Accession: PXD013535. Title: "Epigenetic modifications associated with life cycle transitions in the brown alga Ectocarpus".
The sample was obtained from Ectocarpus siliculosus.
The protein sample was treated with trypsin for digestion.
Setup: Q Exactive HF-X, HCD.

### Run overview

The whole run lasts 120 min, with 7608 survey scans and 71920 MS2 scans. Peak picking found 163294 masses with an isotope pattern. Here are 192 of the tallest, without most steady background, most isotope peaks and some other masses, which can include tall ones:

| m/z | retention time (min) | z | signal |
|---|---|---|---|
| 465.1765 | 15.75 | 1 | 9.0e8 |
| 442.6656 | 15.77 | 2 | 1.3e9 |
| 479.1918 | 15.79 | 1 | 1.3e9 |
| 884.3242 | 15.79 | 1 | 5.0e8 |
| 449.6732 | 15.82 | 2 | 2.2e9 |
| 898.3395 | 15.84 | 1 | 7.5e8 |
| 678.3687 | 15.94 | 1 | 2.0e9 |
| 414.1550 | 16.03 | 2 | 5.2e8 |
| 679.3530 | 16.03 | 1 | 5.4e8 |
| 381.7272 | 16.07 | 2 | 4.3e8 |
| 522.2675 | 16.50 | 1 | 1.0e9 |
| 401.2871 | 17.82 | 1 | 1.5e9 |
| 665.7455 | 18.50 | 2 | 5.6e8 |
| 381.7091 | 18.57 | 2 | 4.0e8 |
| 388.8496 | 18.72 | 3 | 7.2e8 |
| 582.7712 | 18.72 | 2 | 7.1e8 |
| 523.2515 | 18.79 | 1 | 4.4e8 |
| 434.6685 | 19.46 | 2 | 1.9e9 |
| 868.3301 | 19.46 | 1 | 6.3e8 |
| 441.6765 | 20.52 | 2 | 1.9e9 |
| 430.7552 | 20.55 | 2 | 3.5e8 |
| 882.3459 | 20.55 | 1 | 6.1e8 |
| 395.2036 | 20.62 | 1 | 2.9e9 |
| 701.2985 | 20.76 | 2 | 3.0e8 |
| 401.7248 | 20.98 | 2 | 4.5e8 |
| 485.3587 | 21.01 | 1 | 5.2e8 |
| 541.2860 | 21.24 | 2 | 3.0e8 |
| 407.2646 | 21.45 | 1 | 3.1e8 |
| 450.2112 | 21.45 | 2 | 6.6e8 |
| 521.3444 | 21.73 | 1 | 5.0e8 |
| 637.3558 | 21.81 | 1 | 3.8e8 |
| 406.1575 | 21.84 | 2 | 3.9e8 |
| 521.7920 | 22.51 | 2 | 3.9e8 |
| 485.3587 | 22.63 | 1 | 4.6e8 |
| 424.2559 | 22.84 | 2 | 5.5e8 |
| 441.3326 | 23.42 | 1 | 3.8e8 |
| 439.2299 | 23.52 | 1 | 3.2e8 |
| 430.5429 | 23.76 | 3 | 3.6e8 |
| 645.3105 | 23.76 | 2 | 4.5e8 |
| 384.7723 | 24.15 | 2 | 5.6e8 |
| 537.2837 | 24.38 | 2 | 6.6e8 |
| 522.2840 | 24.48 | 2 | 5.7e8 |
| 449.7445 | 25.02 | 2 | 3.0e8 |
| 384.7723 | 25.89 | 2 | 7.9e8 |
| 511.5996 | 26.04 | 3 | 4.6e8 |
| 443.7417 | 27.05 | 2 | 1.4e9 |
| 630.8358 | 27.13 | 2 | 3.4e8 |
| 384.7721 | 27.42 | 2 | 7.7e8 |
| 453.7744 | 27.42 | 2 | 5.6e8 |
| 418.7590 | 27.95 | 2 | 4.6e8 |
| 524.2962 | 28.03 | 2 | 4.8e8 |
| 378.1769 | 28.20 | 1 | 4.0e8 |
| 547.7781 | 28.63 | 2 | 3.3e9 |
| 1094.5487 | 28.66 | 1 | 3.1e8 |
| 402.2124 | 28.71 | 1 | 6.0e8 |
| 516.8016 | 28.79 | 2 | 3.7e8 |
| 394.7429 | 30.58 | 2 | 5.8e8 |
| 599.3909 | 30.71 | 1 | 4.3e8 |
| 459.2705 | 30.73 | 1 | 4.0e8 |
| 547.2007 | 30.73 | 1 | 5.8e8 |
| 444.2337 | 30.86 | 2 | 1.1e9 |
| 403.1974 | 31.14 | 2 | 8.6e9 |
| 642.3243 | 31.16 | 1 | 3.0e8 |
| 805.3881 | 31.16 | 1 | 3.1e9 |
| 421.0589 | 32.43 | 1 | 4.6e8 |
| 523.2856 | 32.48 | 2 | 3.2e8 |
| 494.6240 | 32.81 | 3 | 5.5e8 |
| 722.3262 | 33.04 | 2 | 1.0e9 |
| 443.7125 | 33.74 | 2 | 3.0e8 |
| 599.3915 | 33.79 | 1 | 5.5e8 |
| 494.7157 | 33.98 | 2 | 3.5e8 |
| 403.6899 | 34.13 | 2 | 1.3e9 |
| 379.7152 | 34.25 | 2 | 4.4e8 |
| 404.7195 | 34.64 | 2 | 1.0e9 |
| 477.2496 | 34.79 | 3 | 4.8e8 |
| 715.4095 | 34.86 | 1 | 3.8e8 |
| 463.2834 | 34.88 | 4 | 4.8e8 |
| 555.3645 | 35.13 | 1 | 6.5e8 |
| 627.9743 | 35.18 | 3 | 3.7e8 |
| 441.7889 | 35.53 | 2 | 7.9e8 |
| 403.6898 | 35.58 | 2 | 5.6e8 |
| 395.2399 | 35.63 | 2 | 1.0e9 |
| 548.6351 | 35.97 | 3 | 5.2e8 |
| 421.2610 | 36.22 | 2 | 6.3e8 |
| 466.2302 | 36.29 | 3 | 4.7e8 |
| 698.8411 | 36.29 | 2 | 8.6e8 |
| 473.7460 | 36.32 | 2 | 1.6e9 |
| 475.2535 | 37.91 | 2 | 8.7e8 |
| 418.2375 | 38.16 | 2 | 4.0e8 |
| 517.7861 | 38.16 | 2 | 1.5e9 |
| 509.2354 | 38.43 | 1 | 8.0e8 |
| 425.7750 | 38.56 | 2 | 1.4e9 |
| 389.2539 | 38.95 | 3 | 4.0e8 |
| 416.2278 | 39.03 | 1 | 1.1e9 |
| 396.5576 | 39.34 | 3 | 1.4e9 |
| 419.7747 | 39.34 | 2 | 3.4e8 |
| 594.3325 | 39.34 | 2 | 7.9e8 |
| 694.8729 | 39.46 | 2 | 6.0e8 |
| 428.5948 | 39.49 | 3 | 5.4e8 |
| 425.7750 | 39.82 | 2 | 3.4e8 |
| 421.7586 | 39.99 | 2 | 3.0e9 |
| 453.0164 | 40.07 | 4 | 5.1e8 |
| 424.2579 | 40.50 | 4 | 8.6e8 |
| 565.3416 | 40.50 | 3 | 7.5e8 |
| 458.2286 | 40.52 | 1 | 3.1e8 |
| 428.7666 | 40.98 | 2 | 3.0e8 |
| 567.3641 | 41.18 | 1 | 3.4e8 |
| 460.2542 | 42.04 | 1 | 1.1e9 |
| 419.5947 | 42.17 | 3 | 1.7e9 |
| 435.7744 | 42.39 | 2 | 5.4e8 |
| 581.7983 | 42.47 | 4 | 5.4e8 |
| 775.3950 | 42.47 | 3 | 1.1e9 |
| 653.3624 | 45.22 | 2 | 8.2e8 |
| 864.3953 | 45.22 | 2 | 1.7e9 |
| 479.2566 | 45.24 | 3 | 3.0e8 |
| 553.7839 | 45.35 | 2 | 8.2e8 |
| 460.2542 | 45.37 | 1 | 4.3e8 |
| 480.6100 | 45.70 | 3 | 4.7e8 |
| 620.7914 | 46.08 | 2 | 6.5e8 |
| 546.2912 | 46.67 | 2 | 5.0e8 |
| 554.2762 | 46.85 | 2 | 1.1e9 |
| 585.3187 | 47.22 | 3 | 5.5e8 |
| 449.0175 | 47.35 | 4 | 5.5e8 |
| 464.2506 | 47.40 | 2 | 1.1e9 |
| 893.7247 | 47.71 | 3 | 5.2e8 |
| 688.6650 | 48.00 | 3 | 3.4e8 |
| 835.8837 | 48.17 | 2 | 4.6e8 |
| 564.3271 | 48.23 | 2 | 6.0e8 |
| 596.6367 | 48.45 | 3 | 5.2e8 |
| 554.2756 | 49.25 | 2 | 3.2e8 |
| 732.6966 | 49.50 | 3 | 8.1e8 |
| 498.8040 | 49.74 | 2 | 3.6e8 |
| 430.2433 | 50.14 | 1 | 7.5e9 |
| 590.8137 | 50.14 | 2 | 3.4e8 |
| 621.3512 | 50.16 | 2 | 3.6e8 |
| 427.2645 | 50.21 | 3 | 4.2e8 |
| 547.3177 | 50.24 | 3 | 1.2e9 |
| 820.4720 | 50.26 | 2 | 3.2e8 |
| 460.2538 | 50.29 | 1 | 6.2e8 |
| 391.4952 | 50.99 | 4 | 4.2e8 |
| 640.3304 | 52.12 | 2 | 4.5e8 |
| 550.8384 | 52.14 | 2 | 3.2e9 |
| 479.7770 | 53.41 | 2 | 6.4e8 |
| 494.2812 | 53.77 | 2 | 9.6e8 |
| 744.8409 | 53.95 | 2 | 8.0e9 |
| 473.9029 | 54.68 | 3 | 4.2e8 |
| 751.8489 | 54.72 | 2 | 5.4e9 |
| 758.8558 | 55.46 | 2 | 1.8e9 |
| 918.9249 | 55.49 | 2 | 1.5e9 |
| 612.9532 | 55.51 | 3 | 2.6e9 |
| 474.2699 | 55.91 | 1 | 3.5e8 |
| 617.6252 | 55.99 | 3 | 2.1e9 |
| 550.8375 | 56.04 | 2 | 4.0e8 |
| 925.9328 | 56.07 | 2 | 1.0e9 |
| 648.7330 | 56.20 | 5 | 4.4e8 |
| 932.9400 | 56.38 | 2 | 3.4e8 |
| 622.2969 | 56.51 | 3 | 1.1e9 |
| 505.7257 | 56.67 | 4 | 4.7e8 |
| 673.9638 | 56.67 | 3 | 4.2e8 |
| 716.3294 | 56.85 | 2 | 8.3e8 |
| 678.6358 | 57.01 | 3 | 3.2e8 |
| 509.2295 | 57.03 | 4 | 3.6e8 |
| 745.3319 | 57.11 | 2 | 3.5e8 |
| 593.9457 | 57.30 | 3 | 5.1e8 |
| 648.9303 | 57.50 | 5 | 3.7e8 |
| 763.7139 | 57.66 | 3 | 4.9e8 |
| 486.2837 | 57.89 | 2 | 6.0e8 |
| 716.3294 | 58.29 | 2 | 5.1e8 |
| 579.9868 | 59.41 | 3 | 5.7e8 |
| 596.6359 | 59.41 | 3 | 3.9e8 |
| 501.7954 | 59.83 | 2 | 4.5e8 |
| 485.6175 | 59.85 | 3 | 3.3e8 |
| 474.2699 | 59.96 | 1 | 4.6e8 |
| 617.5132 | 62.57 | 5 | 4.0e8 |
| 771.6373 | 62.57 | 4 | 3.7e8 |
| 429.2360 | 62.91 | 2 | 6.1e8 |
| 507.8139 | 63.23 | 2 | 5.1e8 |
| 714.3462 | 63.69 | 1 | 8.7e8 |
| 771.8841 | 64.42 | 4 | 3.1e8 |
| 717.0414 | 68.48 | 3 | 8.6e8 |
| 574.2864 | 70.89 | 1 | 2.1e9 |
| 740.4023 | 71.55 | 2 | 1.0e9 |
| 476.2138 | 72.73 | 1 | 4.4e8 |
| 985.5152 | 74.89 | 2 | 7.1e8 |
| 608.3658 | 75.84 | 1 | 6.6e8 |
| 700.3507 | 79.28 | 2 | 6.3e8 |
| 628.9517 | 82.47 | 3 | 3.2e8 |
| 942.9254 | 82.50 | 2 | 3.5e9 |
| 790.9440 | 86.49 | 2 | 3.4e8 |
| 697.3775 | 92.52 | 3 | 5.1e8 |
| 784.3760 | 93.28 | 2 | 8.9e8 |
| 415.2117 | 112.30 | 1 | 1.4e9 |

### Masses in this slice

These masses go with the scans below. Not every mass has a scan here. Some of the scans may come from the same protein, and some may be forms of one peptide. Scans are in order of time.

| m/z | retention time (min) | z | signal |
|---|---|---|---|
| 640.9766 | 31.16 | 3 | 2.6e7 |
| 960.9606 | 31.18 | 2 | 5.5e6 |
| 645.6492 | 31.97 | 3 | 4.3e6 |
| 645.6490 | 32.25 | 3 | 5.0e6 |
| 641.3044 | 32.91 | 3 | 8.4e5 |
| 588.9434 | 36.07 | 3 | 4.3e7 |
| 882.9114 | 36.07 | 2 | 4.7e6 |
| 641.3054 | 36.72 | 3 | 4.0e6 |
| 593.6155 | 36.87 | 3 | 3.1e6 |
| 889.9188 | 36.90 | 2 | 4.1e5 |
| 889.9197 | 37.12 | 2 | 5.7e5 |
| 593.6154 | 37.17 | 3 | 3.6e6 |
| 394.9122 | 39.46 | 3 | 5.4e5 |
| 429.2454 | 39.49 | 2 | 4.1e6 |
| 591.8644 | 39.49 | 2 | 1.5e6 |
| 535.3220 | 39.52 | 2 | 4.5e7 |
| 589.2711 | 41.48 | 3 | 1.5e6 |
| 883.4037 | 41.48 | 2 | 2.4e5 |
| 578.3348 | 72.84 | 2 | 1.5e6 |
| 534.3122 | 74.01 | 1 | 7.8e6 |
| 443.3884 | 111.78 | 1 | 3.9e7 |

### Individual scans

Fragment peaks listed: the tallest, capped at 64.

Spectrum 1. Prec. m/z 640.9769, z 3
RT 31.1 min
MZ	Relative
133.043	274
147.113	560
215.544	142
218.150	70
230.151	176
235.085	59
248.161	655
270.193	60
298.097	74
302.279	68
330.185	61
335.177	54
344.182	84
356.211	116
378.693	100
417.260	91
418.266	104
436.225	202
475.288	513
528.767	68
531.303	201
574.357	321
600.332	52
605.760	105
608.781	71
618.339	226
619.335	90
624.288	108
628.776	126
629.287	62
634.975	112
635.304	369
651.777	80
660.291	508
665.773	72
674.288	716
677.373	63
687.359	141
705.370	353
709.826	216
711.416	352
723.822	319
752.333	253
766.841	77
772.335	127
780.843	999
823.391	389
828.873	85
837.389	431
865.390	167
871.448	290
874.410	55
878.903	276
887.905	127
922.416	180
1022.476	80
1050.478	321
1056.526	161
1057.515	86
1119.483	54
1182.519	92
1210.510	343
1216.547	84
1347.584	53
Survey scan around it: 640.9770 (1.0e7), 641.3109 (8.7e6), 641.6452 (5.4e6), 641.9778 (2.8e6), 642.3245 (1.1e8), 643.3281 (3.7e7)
Candidate: RLFNSSC(+57.02)GQC(+57.02)HVGGITK
How sure: 99%
Alternative assignments: none
Annotation: 147.113 = y1 | 248.161 = y2 | 418.266 = y4 | 475.288 = y5 | 574.357 = y6 | 711.416 = y7 | 356.211 = y7^2 | 871.448 = y8 | 436.225 = y8^2 | 1056.526 = y10 | 528.767 = y10^2 | 1216.547 = y11 | 608.781 = y11^2 | 270.193 = b2 | 417.260 = b3 | 531.303 = b4 | 618.339 = b5 | 705.370 = b6 | 865.390 = b7 | 922.416 = b8 | 1050.478 = b9 | 1210.510 = b10 | 605.760 = b10^2 | 674.288 = b11^2 | 723.822 = b12^2 | 752.333 = b13^2 | 780.843 = b14^2 | 837.389 = b15^2 | 887.905 = b16^2 | 230.151 = y2-H2O | 600.332 = b5-H2O | 687.359 = b6-H2O | 344.182 = b6-H2O^2 | 665.773 = b11-NH3^2 | 772.335 = b14-NH3^2 | 828.873 = b15-NH3^2 | 878.903 = b16-H2O^2 | 677.373 = a6 | 1182.519 = a10 | 634.975 = p-H2O^3 | 635.304 = p-NH3^3 | 298.097 = internal C(+57.02)H | 133.043 = imm C(cam)

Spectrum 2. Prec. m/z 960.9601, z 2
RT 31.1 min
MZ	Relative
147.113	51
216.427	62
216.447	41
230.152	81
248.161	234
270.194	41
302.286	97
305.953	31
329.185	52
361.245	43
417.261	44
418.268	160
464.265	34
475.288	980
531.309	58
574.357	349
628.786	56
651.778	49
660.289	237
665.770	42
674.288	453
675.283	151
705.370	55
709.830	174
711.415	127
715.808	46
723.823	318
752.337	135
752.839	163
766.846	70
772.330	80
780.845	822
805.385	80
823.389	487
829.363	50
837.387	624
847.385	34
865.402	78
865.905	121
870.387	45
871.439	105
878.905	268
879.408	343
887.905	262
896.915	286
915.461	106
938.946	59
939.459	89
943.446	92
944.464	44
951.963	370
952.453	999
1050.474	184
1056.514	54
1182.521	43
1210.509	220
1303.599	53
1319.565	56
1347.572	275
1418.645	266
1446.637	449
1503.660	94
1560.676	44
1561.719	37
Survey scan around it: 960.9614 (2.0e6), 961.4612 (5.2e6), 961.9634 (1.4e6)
The same neutral mass as scan 1, in a different charge state and at about the same time. The peaks in common include that scan's b16^2, y1, y2, y4, y5, y6, y7 and y8.
Candidate: RLFNSSC(+57.02)GQC(+57.02)HVGGITK
How sure: 99%
Alternative assignments: none
Annotation: 147.113 = y1 | 248.161 = y2 | 361.245 = y3 | 418.268 = y4 | 475.288 = y5 | 574.357 = y6 | 711.415 = y7 | 871.439 = y8 | 1303.599 = y12 | 752.839 = y14^2 | 270.194 = b2 | 417.261 = b3 | 531.309 = b4 | 705.370 = b6 | 865.402 = b7 | 1050.474 = b9 | 1210.509 = b10 | 1347.572 = b11 | 674.288 = b11^2 | 1446.637 = b12 | 723.823 = b12^2 | 1503.660 = b13 | 752.337 = b13^2 | 1560.676 = b14 | 780.845 = b14^2 | 837.387 = b15^2 | 887.905 = b16^2 | 230.152 = y2-H2O | 847.385 = b7-H2O | 665.770 = b11-NH3^2 | 772.330 = b14-NH3^2 | 878.905 = b16-H2O^2 | 1182.521 = a10 | 1418.645 = a12 | 951.963 = p-H2O^2 | 952.453 = p-NH3^2 | 329.185 = internal GGIT | 879.408 = b16-H2O^2+i

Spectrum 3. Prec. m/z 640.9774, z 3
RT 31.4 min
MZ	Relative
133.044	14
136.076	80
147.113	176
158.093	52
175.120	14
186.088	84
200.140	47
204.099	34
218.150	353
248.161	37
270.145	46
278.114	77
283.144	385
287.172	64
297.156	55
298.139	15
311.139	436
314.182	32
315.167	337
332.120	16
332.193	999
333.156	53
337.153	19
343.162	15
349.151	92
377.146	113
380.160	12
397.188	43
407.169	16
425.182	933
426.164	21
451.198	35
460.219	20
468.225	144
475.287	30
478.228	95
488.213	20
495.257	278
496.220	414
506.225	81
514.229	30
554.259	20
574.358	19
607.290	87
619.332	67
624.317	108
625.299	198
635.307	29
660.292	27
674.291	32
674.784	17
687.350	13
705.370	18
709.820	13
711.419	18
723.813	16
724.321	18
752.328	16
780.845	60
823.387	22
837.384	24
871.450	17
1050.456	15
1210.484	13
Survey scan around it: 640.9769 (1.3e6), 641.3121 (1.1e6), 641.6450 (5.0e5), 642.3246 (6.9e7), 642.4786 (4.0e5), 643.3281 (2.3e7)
Same precursor as scan 1 and at about the same time. Recurring here: that scan's b14^2, b15^2, y1, y2, y5, y6, y7 and y8.
Candidate: RLFNSSC(+57.02)GQC(+57.02)HVGGITK
How sure: 90%
Alternative assignments: none
Annotation: 147.113 = y1 | 248.161 = y2 | 475.287 = y5 | 574.358 = y6 | 711.419 = y7 | 871.450 = y8 | 705.370 = b6 | 674.291 = b11^2 | 723.813 = b12^2 | 752.328 = b13^2 | 780.845 = b14^2 | 837.384 = b15^2 | 687.350 = b6-H2O | 635.307 = p-NH3^3 | 133.044 = imm C(cam)

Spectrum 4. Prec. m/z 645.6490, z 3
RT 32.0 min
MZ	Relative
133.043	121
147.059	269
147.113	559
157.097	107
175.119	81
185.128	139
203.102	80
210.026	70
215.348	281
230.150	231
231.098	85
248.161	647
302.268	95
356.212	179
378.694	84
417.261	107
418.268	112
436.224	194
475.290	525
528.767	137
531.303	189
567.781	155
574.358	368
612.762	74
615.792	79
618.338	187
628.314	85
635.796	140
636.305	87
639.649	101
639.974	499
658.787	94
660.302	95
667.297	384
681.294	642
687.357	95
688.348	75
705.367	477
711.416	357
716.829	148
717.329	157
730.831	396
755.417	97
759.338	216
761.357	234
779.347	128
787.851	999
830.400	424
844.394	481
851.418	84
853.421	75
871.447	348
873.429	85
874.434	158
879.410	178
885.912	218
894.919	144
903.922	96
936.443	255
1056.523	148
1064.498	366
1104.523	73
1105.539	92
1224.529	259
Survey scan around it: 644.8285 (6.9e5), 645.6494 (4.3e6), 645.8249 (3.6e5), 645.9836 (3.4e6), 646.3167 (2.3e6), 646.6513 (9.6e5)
Against scan 3, the neutral mass is about 14.01 Da heavier. The peaks in common include scan 3's y1, y2, y5, y6, y7 and y8. Moved by the same mass, divided by the ion's charge: that scan's b11^2 to 681.294, b12^2 to 730.831, b13^2 to 759.338, b14^2 to 787.851, b15^2 to 844.394.
Candidate: R(+14.02)LFNSSC(+57.02)GQC(+57.02)HVGGITK
How sure: 99%
Alternative assignments: none
Annotation: 147.113 = y1 | 248.161 = y2 | 418.268 = y4 | 475.290 = y5 | 574.358 = y6 | 711.416 = y7 | 356.212 = y7^2 | 871.447 = y8 | 436.224 = y8^2 | 1056.523 = y10 | 528.767 = y10^2 | 879.410 = b7 | 936.443 = b8 | 1064.498 = b9 | 1224.529 = b10 | 612.762 = b10^2 | 681.294 = b11^2 | 730.831 = b12^2 | 759.338 = b13^2 | 787.851 = b14^2 | 844.394 = b15^2 | 894.919 = b16^2 | 230.150 = y2-H2O | 779.347 = b14-NH3^2 | 885.912 = b16-H2O^2 | 851.418 = a7 | 639.649 = p-H2O^3 | 639.974 = p-NH3^3 | 157.097 = internal VG | 133.043 = imm C(cam)

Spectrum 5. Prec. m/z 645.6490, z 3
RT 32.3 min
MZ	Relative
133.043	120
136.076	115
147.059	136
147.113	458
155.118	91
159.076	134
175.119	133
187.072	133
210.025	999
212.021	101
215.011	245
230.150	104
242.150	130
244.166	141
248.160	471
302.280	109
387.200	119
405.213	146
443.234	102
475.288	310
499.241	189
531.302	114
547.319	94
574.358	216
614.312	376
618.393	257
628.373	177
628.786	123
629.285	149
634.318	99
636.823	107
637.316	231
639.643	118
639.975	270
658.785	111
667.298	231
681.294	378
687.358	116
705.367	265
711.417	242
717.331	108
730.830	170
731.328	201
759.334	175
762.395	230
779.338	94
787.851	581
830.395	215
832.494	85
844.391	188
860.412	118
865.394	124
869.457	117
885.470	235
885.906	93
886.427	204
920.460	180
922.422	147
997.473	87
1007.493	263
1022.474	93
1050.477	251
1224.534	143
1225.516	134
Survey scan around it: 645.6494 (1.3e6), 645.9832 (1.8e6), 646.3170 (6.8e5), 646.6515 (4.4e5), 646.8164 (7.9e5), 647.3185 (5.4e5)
The same precursor as scan 4 and at about the same time. The peaks in common include scan 4's b13^2, b14^2, b15^2, y1, y2, y5, y6 and y7.
Candidate: R(+14.02)LFNSSC(+57.02)GQC(+57.02)HVGGITK
How sure: 90%
Alternative assignments: none
Annotation: 147.113 = y1 | 248.160 = y2 | 475.288 = y5 | 574.358 = y6 | 711.417 = y7 | 1224.534 = b10 | 681.294 = b11^2 | 730.830 = b12^2 | 759.334 = b13^2 | 787.851 = b14^2 | 844.391 = b15^2 | 230.150 = y2-H2O | 779.338 = b14-NH3^2 | 885.906 = b16-H2O^2 | 639.643 = p-H2O^3 | 639.975 = p-NH3^3 | 133.043 = imm C(cam) | 731.328 = b12^2+i

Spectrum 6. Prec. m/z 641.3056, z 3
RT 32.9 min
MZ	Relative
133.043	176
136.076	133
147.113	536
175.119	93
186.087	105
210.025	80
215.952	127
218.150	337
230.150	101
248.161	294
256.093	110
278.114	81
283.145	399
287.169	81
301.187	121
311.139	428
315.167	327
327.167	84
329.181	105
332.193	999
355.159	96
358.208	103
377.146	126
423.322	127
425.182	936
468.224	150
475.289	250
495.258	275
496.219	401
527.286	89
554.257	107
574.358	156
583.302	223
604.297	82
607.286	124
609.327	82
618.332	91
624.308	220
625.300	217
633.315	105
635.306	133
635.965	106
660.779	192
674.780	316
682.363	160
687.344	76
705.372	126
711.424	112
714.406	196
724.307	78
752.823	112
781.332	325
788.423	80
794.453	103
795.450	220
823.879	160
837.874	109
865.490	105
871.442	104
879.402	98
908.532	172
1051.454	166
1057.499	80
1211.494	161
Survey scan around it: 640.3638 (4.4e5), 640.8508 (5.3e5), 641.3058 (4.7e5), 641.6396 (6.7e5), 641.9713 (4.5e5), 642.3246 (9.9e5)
Relative to scan 3, this peptide measures about 0.98 Da heavier. Shared peaks include that scan's b6, y1, y2, y5, y6, y7 and y8. Moved by the same mass, divided by the ion's charge: that scan's b11^2 to 674.780, b12^2 to 724.307, b13^2 to 752.823, b14^2 to 781.332, b15^2 to 837.874.
Candidate: RLFNSSC(+57.02)GQ(+0.98)C(+57.02)HVGGITK
How sure: 98%
Alternative assignments: none
Annotation: 147.113 = y1 | 248.161 = y2 | 475.289 = y5 | 574.358 = y6 | 711.424 = y7 | 871.442 = y8 | 1057.499 = y10 | 618.332 = b5 | 705.372 = b6 | 1051.454 = b9 | 1211.494 = b10 | 674.780 = b11^2 | 724.307 = b12^2 | 752.823 = b13^2 | 781.332 = b14^2 | 837.874 = b15^2 | 230.150 = y2-H2O | 687.344 = b6-H2O | 879.402 = b16-H2O^2 | 635.306 = p-H2O^3 | 329.181 = internal GGIT | 133.043 = imm C(cam)

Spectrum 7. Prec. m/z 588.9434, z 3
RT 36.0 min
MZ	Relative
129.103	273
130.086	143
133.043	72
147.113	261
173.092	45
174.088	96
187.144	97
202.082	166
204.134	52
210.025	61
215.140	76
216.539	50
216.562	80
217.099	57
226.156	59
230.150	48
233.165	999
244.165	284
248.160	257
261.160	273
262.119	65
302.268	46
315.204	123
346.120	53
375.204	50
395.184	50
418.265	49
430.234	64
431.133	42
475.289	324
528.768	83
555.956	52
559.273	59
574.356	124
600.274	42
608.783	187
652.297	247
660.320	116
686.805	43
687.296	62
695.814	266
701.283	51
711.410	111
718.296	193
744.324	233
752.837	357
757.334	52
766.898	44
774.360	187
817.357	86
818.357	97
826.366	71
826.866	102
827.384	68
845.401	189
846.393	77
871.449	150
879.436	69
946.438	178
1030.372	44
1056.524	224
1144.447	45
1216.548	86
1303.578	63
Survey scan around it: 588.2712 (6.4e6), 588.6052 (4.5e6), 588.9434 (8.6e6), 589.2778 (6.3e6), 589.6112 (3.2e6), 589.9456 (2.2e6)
Compared with scan 2, the neutral mass is about 156.10 Da lighter. The peaks in common include that scan's y2, y4, y5, y6, y7, y8, y12 and y14^2. Shifted by that mass: that scan's b3 to 261.160 (b2 here), b4 to 375.204 (b3 here).
Candidate: LFNSSC(+57.02)GQC(+57.02)HVGGITK
How sure: 99%
Alternative assignments: none
Annotation: 147.113 = y1 | 248.160 = y2 | 418.265 = y4 | 475.289 = y5 | 574.356 = y6 | 711.410 = y7 | 871.449 = y8 | 1056.524 = y10 | 528.768 = y10^2 | 1216.548 = y11 | 608.783 = y11^2 | 1303.578 = y12 | 652.297 = y12^2 | 695.814 = y13^2 | 752.837 = y14^2 | 826.366 = y15^2 | 261.160 = b2 | 375.204 = b3 | 129.103 = y1-H2O | 130.086 = y1-NH3 | 230.150 = y2-H2O | 600.274 = y11-NH3^2 | 686.805 = y13-H2O^2 | 687.296 = y13-NH3^2 | 744.324 = y14-NH3^2 | 817.357 = y15-H2O^2 | 233.165 = a2 | 174.088 = internal NS-CO | 187.144 = internal IT-CO | 202.082 = internal NS | 215.140 = internal IT | 262.119 = internal FN | 346.120 = internal C(+57.02)GQ | 133.043 = imm C(cam) | 826.866 = y15^2+i

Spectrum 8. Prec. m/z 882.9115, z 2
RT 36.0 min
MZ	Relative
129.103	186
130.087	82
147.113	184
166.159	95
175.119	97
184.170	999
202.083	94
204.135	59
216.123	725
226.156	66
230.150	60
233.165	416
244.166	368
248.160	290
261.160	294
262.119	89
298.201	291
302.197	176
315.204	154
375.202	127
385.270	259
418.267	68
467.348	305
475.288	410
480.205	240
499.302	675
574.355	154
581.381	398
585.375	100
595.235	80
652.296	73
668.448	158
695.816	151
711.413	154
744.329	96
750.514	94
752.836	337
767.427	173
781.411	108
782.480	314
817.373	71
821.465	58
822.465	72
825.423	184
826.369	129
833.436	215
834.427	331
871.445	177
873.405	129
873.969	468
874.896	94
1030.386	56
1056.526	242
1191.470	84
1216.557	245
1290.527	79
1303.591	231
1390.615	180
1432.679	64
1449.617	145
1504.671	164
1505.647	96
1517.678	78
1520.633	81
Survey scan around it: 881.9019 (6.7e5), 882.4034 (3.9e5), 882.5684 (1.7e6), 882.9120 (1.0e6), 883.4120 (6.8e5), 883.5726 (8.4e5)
Same neutral mass as scan 7, at another charge and at about the same time. Recurring here: scan 7's y8, y10, y11, y12, y12^2, y13^2, y14^2 and y15^2.
Candidate: LFNSSC(+57.02)GQC(+57.02)HVGGITK
How sure: 99%
Alternative assignments: none
Annotation: 147.113 = y1 | 248.160 = y2 | 418.267 = y4 | 475.288 = y5 | 574.355 = y6 | 711.413 = y7 | 871.445 = y8 | 1056.526 = y10 | 1216.557 = y11 | 1303.591 = y12 | 652.296 = y12^2 | 1390.615 = y13 | 695.816 = y13^2 | 1504.671 = y14 | 752.836 = y14^2 | 826.369 = y15^2 | 261.160 = b2 | 375.202 = b3 | 1191.470 = b10 | 1290.527 = b11 | 1517.678 = b14 | 129.103 = y1-H2O | 130.087 = y1-NH3 | 230.150 = y2-H2O | 744.329 = y14-NH3^2 | 817.373 = y15-H2O^2 | 233.165 = a2

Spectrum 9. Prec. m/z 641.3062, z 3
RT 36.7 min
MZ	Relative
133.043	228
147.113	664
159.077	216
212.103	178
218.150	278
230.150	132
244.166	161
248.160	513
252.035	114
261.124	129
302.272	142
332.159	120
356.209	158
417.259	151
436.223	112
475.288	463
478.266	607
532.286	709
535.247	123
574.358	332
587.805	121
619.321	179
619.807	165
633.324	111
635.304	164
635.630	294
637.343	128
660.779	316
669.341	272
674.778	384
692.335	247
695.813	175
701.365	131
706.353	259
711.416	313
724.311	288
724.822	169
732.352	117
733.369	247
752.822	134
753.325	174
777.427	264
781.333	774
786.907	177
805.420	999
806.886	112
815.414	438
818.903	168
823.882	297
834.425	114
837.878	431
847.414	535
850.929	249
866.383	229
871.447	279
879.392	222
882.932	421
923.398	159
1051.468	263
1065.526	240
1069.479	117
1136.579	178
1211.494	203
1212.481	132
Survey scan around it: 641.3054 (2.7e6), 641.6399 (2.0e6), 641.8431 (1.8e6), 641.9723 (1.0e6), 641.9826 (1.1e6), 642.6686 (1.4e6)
Same precursor as scan 6, but 4 min later. A modification may sit on another residue here, which would move the fragments between the two sites. The peaks in common include that scan's b14^2, b15^2, y1, y2, y5, y6, y7 and y8.
Candidate: RLFN(+0.98)SSC(+57.02)GQC(+57.02)HVGGITK
How sure: 99%
Alternative assignments: none
Annotation: 147.113 = y1 | 248.160 = y2 | 475.288 = y5 | 574.358 = y6 | 711.416 = y7 | 356.209 = y7^2 | 871.447 = y8 | 436.223 = y8^2 | 695.813 = y13^2 | 753.325 = y14^2 | 417.259 = b3 | 532.286 = b4 | 619.321 = b5 | 706.353 = b6 | 866.383 = b7 | 923.398 = b8 | 1051.468 = b9 | 1211.494 = b10 | 674.778 = b11^2 | 724.311 = b12^2 | 752.822 = b13^2 | 781.333 = b14^2 | 837.878 = b15^2 | 230.150 = y2-H2O | 879.392 = b16-H2O^2 | 635.304 = p-H2O^3 | 635.630 = p-NH3^3 | 133.043 = imm C(cam)

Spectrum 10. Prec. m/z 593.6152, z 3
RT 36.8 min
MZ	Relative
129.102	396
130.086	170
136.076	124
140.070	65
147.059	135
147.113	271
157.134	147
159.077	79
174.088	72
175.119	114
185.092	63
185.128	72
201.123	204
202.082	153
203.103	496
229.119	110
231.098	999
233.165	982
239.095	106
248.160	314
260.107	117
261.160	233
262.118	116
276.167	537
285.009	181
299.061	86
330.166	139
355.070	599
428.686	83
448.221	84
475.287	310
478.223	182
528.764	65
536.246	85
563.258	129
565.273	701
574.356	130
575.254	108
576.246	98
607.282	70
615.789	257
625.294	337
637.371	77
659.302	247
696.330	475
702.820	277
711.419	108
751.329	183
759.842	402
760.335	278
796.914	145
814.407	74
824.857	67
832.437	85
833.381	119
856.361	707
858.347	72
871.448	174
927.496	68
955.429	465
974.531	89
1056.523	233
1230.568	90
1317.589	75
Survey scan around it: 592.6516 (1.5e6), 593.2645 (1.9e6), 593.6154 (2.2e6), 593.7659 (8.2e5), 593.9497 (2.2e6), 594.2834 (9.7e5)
Compared with scan 8, the neutral mass is about 14.02 Da heavier. Recurring here: that scan's b2, y1, y2, y5, y6, y7, y8 and y10. Shifted by that mass, divided by the ion's charge: that scan's y11 to 1230.568, y12 to 1317.589, y12^2 to 659.302, y13^2 to 702.820, y14^2 to 759.842.
Candidate: LFNSSC(+71.04)GQC(+57.02)HVGGITK
How sure: 90%
Alternative assignments: none
Annotation: 147.113 = y1 | 248.160 = y2 | 475.287 = y5 | 574.356 = y6 | 711.419 = y7 | 871.448 = y8 | 1056.523 = y10 | 528.764 = y10^2 | 1230.568 = y11 | 615.789 = y11^2 | 1317.589 = y12 | 659.302 = y12^2 | 702.820 = y13^2 | 759.842 = y14^2 | 833.381 = y15^2 | 261.160 = b2 | 129.102 = y1-H2O | 130.086 = y1-NH3 | 201.123 = y4-NH3^2 | 607.282 = y11-NH3^2 | 751.329 = y14-NH3^2 | 824.857 = y15-NH3^2 | 233.165 = a2

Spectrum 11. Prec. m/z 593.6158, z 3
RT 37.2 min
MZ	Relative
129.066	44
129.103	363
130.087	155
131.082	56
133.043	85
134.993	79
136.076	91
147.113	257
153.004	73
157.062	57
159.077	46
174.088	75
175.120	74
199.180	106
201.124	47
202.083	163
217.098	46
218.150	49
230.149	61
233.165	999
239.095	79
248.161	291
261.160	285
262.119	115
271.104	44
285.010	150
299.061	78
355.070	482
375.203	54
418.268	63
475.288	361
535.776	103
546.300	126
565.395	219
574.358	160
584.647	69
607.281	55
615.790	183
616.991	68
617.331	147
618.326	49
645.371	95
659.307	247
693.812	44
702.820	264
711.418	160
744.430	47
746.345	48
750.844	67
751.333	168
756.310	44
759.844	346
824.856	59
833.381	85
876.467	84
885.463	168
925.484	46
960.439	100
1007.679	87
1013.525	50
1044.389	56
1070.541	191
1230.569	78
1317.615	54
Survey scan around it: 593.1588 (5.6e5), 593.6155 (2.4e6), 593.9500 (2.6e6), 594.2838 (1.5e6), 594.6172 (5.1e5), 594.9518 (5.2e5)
The same precursor as scan 10 and at about the same time. A modification may sit on another residue here, which would move the fragments between the two sites. Recurring here: scan 10's y7, y11, y11^2, y12, y12^2, y13^2, y14^2 and y15^2.
Candidate: LFNSSC(+57.02)GQC(+71.04)HVGGITK
How sure: 90%
Alternative assignments: none
Annotation: 147.113 = y1 | 248.161 = y2 | 418.268 = y4 | 475.288 = y5 | 574.358 = y6 | 711.418 = y7 | 885.463 = y8 | 1013.525 = y9 | 1070.541 = y10 | 535.776 = y10^2 | 1230.569 = y11 | 615.790 = y11^2 | 1317.615 = y12 | 659.307 = y12^2 | 702.820 = y13^2 | 759.844 = y14^2 | 833.381 = y15^2 | 261.160 = b2 | 375.203 = b3 | 129.103 = y1-H2O | 130.087 = y1-NH3 | 230.149 = y2-H2O | 201.124 = y4-NH3^2 | 607.281 = y11-NH3^2 | 693.812 = y13-H2O^2 | 750.844 = y14-H2O^2 | 751.333 = y14-NH3^2 | 824.856 = y15-NH3^2 | 233.165 = a2 | 174.088 = internal NS-CO | 202.083 = internal NS | 262.119 = internal FN | 133.043 = imm C(cam)

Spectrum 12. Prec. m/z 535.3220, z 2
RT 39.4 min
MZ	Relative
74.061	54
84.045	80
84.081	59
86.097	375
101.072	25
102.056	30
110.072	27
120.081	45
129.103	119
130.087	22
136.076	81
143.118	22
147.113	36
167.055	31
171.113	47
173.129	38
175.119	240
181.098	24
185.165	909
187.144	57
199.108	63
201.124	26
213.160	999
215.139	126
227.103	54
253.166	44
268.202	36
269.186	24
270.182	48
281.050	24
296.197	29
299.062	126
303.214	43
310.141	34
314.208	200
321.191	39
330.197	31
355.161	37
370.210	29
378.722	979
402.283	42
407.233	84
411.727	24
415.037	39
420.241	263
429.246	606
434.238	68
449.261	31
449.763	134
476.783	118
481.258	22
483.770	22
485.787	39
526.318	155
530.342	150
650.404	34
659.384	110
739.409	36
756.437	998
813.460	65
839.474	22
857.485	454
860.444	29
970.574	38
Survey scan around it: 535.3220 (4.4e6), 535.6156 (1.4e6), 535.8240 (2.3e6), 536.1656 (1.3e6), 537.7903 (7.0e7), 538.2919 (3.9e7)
Candidate: VLTPEQVKR
How sure: 99%
Alternative assignments: none
Annotation: 175.119 = y1 | 303.214 = y2 | 402.283 = y3 | 530.342 = y4 | 659.384 = y5 | 330.197 = y5^2 | 756.437 = y6 | 378.722 = y6^2 | 857.485 = y7 | 429.246 = y7^2 | 970.574 = y8 | 485.787 = y8^2 | 213.160 = b2 | 314.208 = b3 | 321.191 = y5-H2O^2 | 739.409 = y6-NH3 | 370.210 = y6-NH3^2 | 839.474 = y7-H2O | 420.241 = y7-H2O^2 | 476.783 = y8-H2O^2 | 296.197 = b3-H2O | 185.165 = a2 | 526.318 = p-H2O^2 | 171.113 = internal TP-CO | 181.098 = internal TP-H2O | 187.144 = internal LT-CO | 199.108 = internal TP | 215.139 = internal LT | 227.103 = internal PE | 355.161 = internal PEQ | 74.061 = imm T | 84.045 = imm E-H2O | 84.081 = imm K-NH3 | 86.097 = imm L/I | 101.072 = imm Q | 102.056 = imm E

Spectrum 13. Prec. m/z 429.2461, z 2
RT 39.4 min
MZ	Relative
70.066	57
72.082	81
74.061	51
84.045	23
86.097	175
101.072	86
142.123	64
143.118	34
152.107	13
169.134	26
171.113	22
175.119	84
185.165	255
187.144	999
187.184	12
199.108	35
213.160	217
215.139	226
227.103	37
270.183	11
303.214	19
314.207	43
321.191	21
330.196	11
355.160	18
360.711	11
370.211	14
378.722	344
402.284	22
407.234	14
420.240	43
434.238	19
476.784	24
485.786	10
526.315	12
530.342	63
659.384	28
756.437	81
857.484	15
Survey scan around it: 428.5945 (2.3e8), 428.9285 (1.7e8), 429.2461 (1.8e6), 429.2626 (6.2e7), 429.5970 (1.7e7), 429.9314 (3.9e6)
Relative to scan 12, this peptide measures about 212.15 Da lighter. The two peak together, so the shorter may have broken off the longer in the ion source. Recurring here: that scan's y1, y2, y3, y4, y5, y5^2, y6 and y6^2.
Candidate: TPEQVKR
How sure: 99%
Alternative assignments: none
Annotation: 175.119 = y1 | 303.214 = y2 | 402.284 = y3 | 530.342 = y4 | 659.384 = y5 | 330.196 = y5^2 | 756.437 = y6 | 378.722 = y6^2 | 199.108 = b2 | 321.191 = y5-H2O^2 | 370.211 = y6-NH3^2 | 74.061 = a1 | 171.113 = a2 | 420.240 = p-H2O^2 | 857.484 = p | 355.160 = internal PEQ | 70.066 = imm P | 72.082 = imm V | 84.045 = imm E-H2O | 101.072 = imm Q

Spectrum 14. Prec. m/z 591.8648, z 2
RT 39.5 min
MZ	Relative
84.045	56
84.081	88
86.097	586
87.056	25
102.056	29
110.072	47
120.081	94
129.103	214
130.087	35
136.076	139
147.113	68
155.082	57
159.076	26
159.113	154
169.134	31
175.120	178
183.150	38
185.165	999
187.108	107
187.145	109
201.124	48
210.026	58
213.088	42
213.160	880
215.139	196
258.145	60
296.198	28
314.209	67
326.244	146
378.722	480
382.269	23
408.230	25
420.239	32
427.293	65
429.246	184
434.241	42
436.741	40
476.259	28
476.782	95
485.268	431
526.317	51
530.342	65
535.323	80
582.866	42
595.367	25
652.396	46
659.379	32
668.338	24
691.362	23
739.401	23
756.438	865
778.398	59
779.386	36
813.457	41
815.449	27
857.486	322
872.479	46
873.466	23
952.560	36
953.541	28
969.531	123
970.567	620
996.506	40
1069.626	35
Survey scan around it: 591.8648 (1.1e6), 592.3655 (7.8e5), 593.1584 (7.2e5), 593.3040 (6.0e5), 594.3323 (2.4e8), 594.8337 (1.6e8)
Compared with scan 12, the neutral mass is about 113.09 Da heavier. The two peak together, so the shorter may have broken off the longer in the ion source. The peaks in common include that scan's y1, y4, y5, y6, y6^2, y7, y7^2 and y8. Shifted by that mass: that scan's b2 to 326.244 (b3 here), b3 to 427.293 (b4 here).
Candidate: IVLTPEQVKR
How sure: 99%
Alternative assignments: none
Annotation: 175.120 = y1 | 530.342 = y4 | 659.379 = y5 | 756.438 = y6 | 378.722 = y6^2 | 857.486 = y7 | 429.246 = y7^2 | 970.567 = y8 | 535.323 = y9^2 | 213.160 = b2 | 326.244 = b3 | 427.293 = b4 | 420.239 = y7-H2O^2 | 952.560 = y8-H2O | 953.541 = y8-NH3 | 476.782 = y8-H2O^2 | 526.317 = y9-H2O^2 | 185.165 = a2 | 187.145 = internal LT-CO | 215.139 = internal LT | 296.198 = internal VLT-H2O | 314.209 = internal VLT | 84.045 = imm E-H2O | 84.081 = imm K-NH3 | 86.097 = imm L/I | 102.056 = imm E

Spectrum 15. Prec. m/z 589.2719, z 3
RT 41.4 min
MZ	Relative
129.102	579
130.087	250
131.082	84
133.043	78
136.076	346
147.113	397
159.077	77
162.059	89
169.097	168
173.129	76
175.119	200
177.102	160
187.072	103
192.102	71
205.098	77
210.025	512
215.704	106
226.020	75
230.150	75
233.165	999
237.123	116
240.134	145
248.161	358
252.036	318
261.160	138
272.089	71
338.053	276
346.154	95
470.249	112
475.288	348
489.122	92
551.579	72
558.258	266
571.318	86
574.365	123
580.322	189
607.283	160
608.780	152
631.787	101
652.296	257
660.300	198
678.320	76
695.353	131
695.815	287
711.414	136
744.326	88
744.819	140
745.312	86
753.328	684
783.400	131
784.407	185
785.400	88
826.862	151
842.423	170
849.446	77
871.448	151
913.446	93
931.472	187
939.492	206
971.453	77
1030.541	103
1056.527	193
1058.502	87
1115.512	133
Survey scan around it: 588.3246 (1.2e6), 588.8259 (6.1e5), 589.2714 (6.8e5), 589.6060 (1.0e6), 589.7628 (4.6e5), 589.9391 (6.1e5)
Relative to scan 8, the neutral mass is about 0.99 Da heavier. The peaks in common include scan 8's y1, y2, y5, y7, y8, y10, y12^2 and y13^2. Shifted by that mass, divided by the ion's charge: scan 8's y14^2 to 753.328, y15^2 to 826.862.
Candidate: LFN(+0.98)SSC(+57.02)GQC(+57.02)HVGGITK
How sure: 90%
Alternative assignments: none
Annotation: 147.113 = y1 | 248.161 = y2 | 475.288 = y5 | 711.414 = y7 | 871.448 = y8 | 1056.527 = y10 | 608.780 = y11^2 | 652.296 = y12^2 | 695.815 = y13^2 | 753.328 = y14^2 | 826.862 = y15^2 | 551.579 = y15^3 | 261.160 = b2 | 129.102 = y1-H2O | 130.087 = y1-NH3 | 230.150 = y2-H2O | 744.326 = y14-H2O^2 | 744.819 = y14-NH3^2 | 233.165 = a2 | 133.043 = imm C(cam)

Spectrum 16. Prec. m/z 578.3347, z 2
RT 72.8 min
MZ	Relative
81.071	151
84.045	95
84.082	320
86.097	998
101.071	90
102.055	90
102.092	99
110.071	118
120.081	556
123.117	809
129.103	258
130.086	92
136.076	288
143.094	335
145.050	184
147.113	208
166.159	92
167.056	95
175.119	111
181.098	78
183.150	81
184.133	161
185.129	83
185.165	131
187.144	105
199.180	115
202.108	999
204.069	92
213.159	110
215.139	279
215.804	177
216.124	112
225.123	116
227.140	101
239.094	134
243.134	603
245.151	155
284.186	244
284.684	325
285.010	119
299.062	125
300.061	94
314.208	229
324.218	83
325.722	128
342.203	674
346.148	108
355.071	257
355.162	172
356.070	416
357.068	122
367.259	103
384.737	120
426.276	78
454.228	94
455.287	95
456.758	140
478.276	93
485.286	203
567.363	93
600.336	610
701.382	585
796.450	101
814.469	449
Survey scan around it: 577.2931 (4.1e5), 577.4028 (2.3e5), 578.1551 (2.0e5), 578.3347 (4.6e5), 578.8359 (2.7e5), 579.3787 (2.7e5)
Candidate: (+27.99)-TIVLTPEQVK
How sure: 85%
Alternative assignments: none
Annotation: 147.113 = y1 | 600.336 = y5 | 701.382 = y6 | 814.469 = y7 | 243.134 = b2 | 342.203 = b3 | 455.287 = b4 | 129.103 = y1-H2O | 130.086 = y1-NH3 | 225.123 = b2-H2O | 102.055 = a1 | 215.139 = a2 | 314.208 = a3 | 355.162 = internal PEQ | 454.228 = internal PEQV | 84.045 = imm E-H2O | 84.082 = imm K-NH3 | 86.097 = imm L/I | 101.071 = imm Q

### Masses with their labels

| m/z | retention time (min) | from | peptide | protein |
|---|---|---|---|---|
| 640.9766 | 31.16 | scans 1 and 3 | RLFNSSC(+57.02)GQC(+57.02)HVGGITK | psbV |
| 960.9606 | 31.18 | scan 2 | RLFNSSC(+57.02)GQC(+57.02)HVGGITK | psbV |
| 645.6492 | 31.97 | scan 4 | R(+14.02)LFNSSC(+57.02)GQC(+57.02)HVGGITK | psbV |
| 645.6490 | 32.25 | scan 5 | R(+14.02)LFNSSC(+57.02)GQC(+57.02)HVGGITK | psbV |
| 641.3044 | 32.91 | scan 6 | RLFNSSC(+57.02)GQ(+0.98)C(+57.02)HVGGITK | psbV |
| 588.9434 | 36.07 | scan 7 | LFNSSC(+57.02)GQC(+57.02)HVGGITK | psbV |
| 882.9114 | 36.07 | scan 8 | LFNSSC(+57.02)GQC(+57.02)HVGGITK | psbV |
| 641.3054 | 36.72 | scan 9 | RLFN(+0.98)SSC(+57.02)GQC(+57.02)HVGGITK | psbV |
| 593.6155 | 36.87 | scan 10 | LFNSSC(+71.04)GQC(+57.02)HVGGITK | psbV |
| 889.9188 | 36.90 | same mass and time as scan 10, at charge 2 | LFNSSC(+71.04)GQC(+57.02)HVGGITK | psbV |
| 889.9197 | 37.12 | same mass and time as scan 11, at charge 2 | LFNSSC(+57.02)GQC(+71.04)HVGGITK | psbV |
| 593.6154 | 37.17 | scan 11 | LFNSSC(+57.02)GQC(+71.04)HVGGITK | psbV |
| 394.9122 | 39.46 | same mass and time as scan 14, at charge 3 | IVLTPEQVKR | psbV |
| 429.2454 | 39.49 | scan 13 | TPEQVKR | psbV |
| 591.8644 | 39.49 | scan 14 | IVLTPEQVKR | psbV |
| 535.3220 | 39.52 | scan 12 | VLTPEQVKR | psbV |
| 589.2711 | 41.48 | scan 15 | LFN(+0.98)SSC(+57.02)GQC(+57.02)HVGGITK | psbV |
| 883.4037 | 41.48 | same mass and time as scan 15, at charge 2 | LFN(+0.98)SSC(+57.02)GQC(+57.02)HVGGITK | psbV |
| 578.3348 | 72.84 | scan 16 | (+27.99)-TIVLTPEQVK | psbV |
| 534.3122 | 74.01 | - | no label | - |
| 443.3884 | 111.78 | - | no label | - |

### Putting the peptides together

- Scans 1, 2, 3, 4, 5, 6, 7, 8, 9, 10, 11, 12, 13, 14, 15 and 16: 6 peptides of Photosystem II extrinsic protein V (psbV, D1J771). These scans cover residues 42-52 and 55-71 of its 161 residues.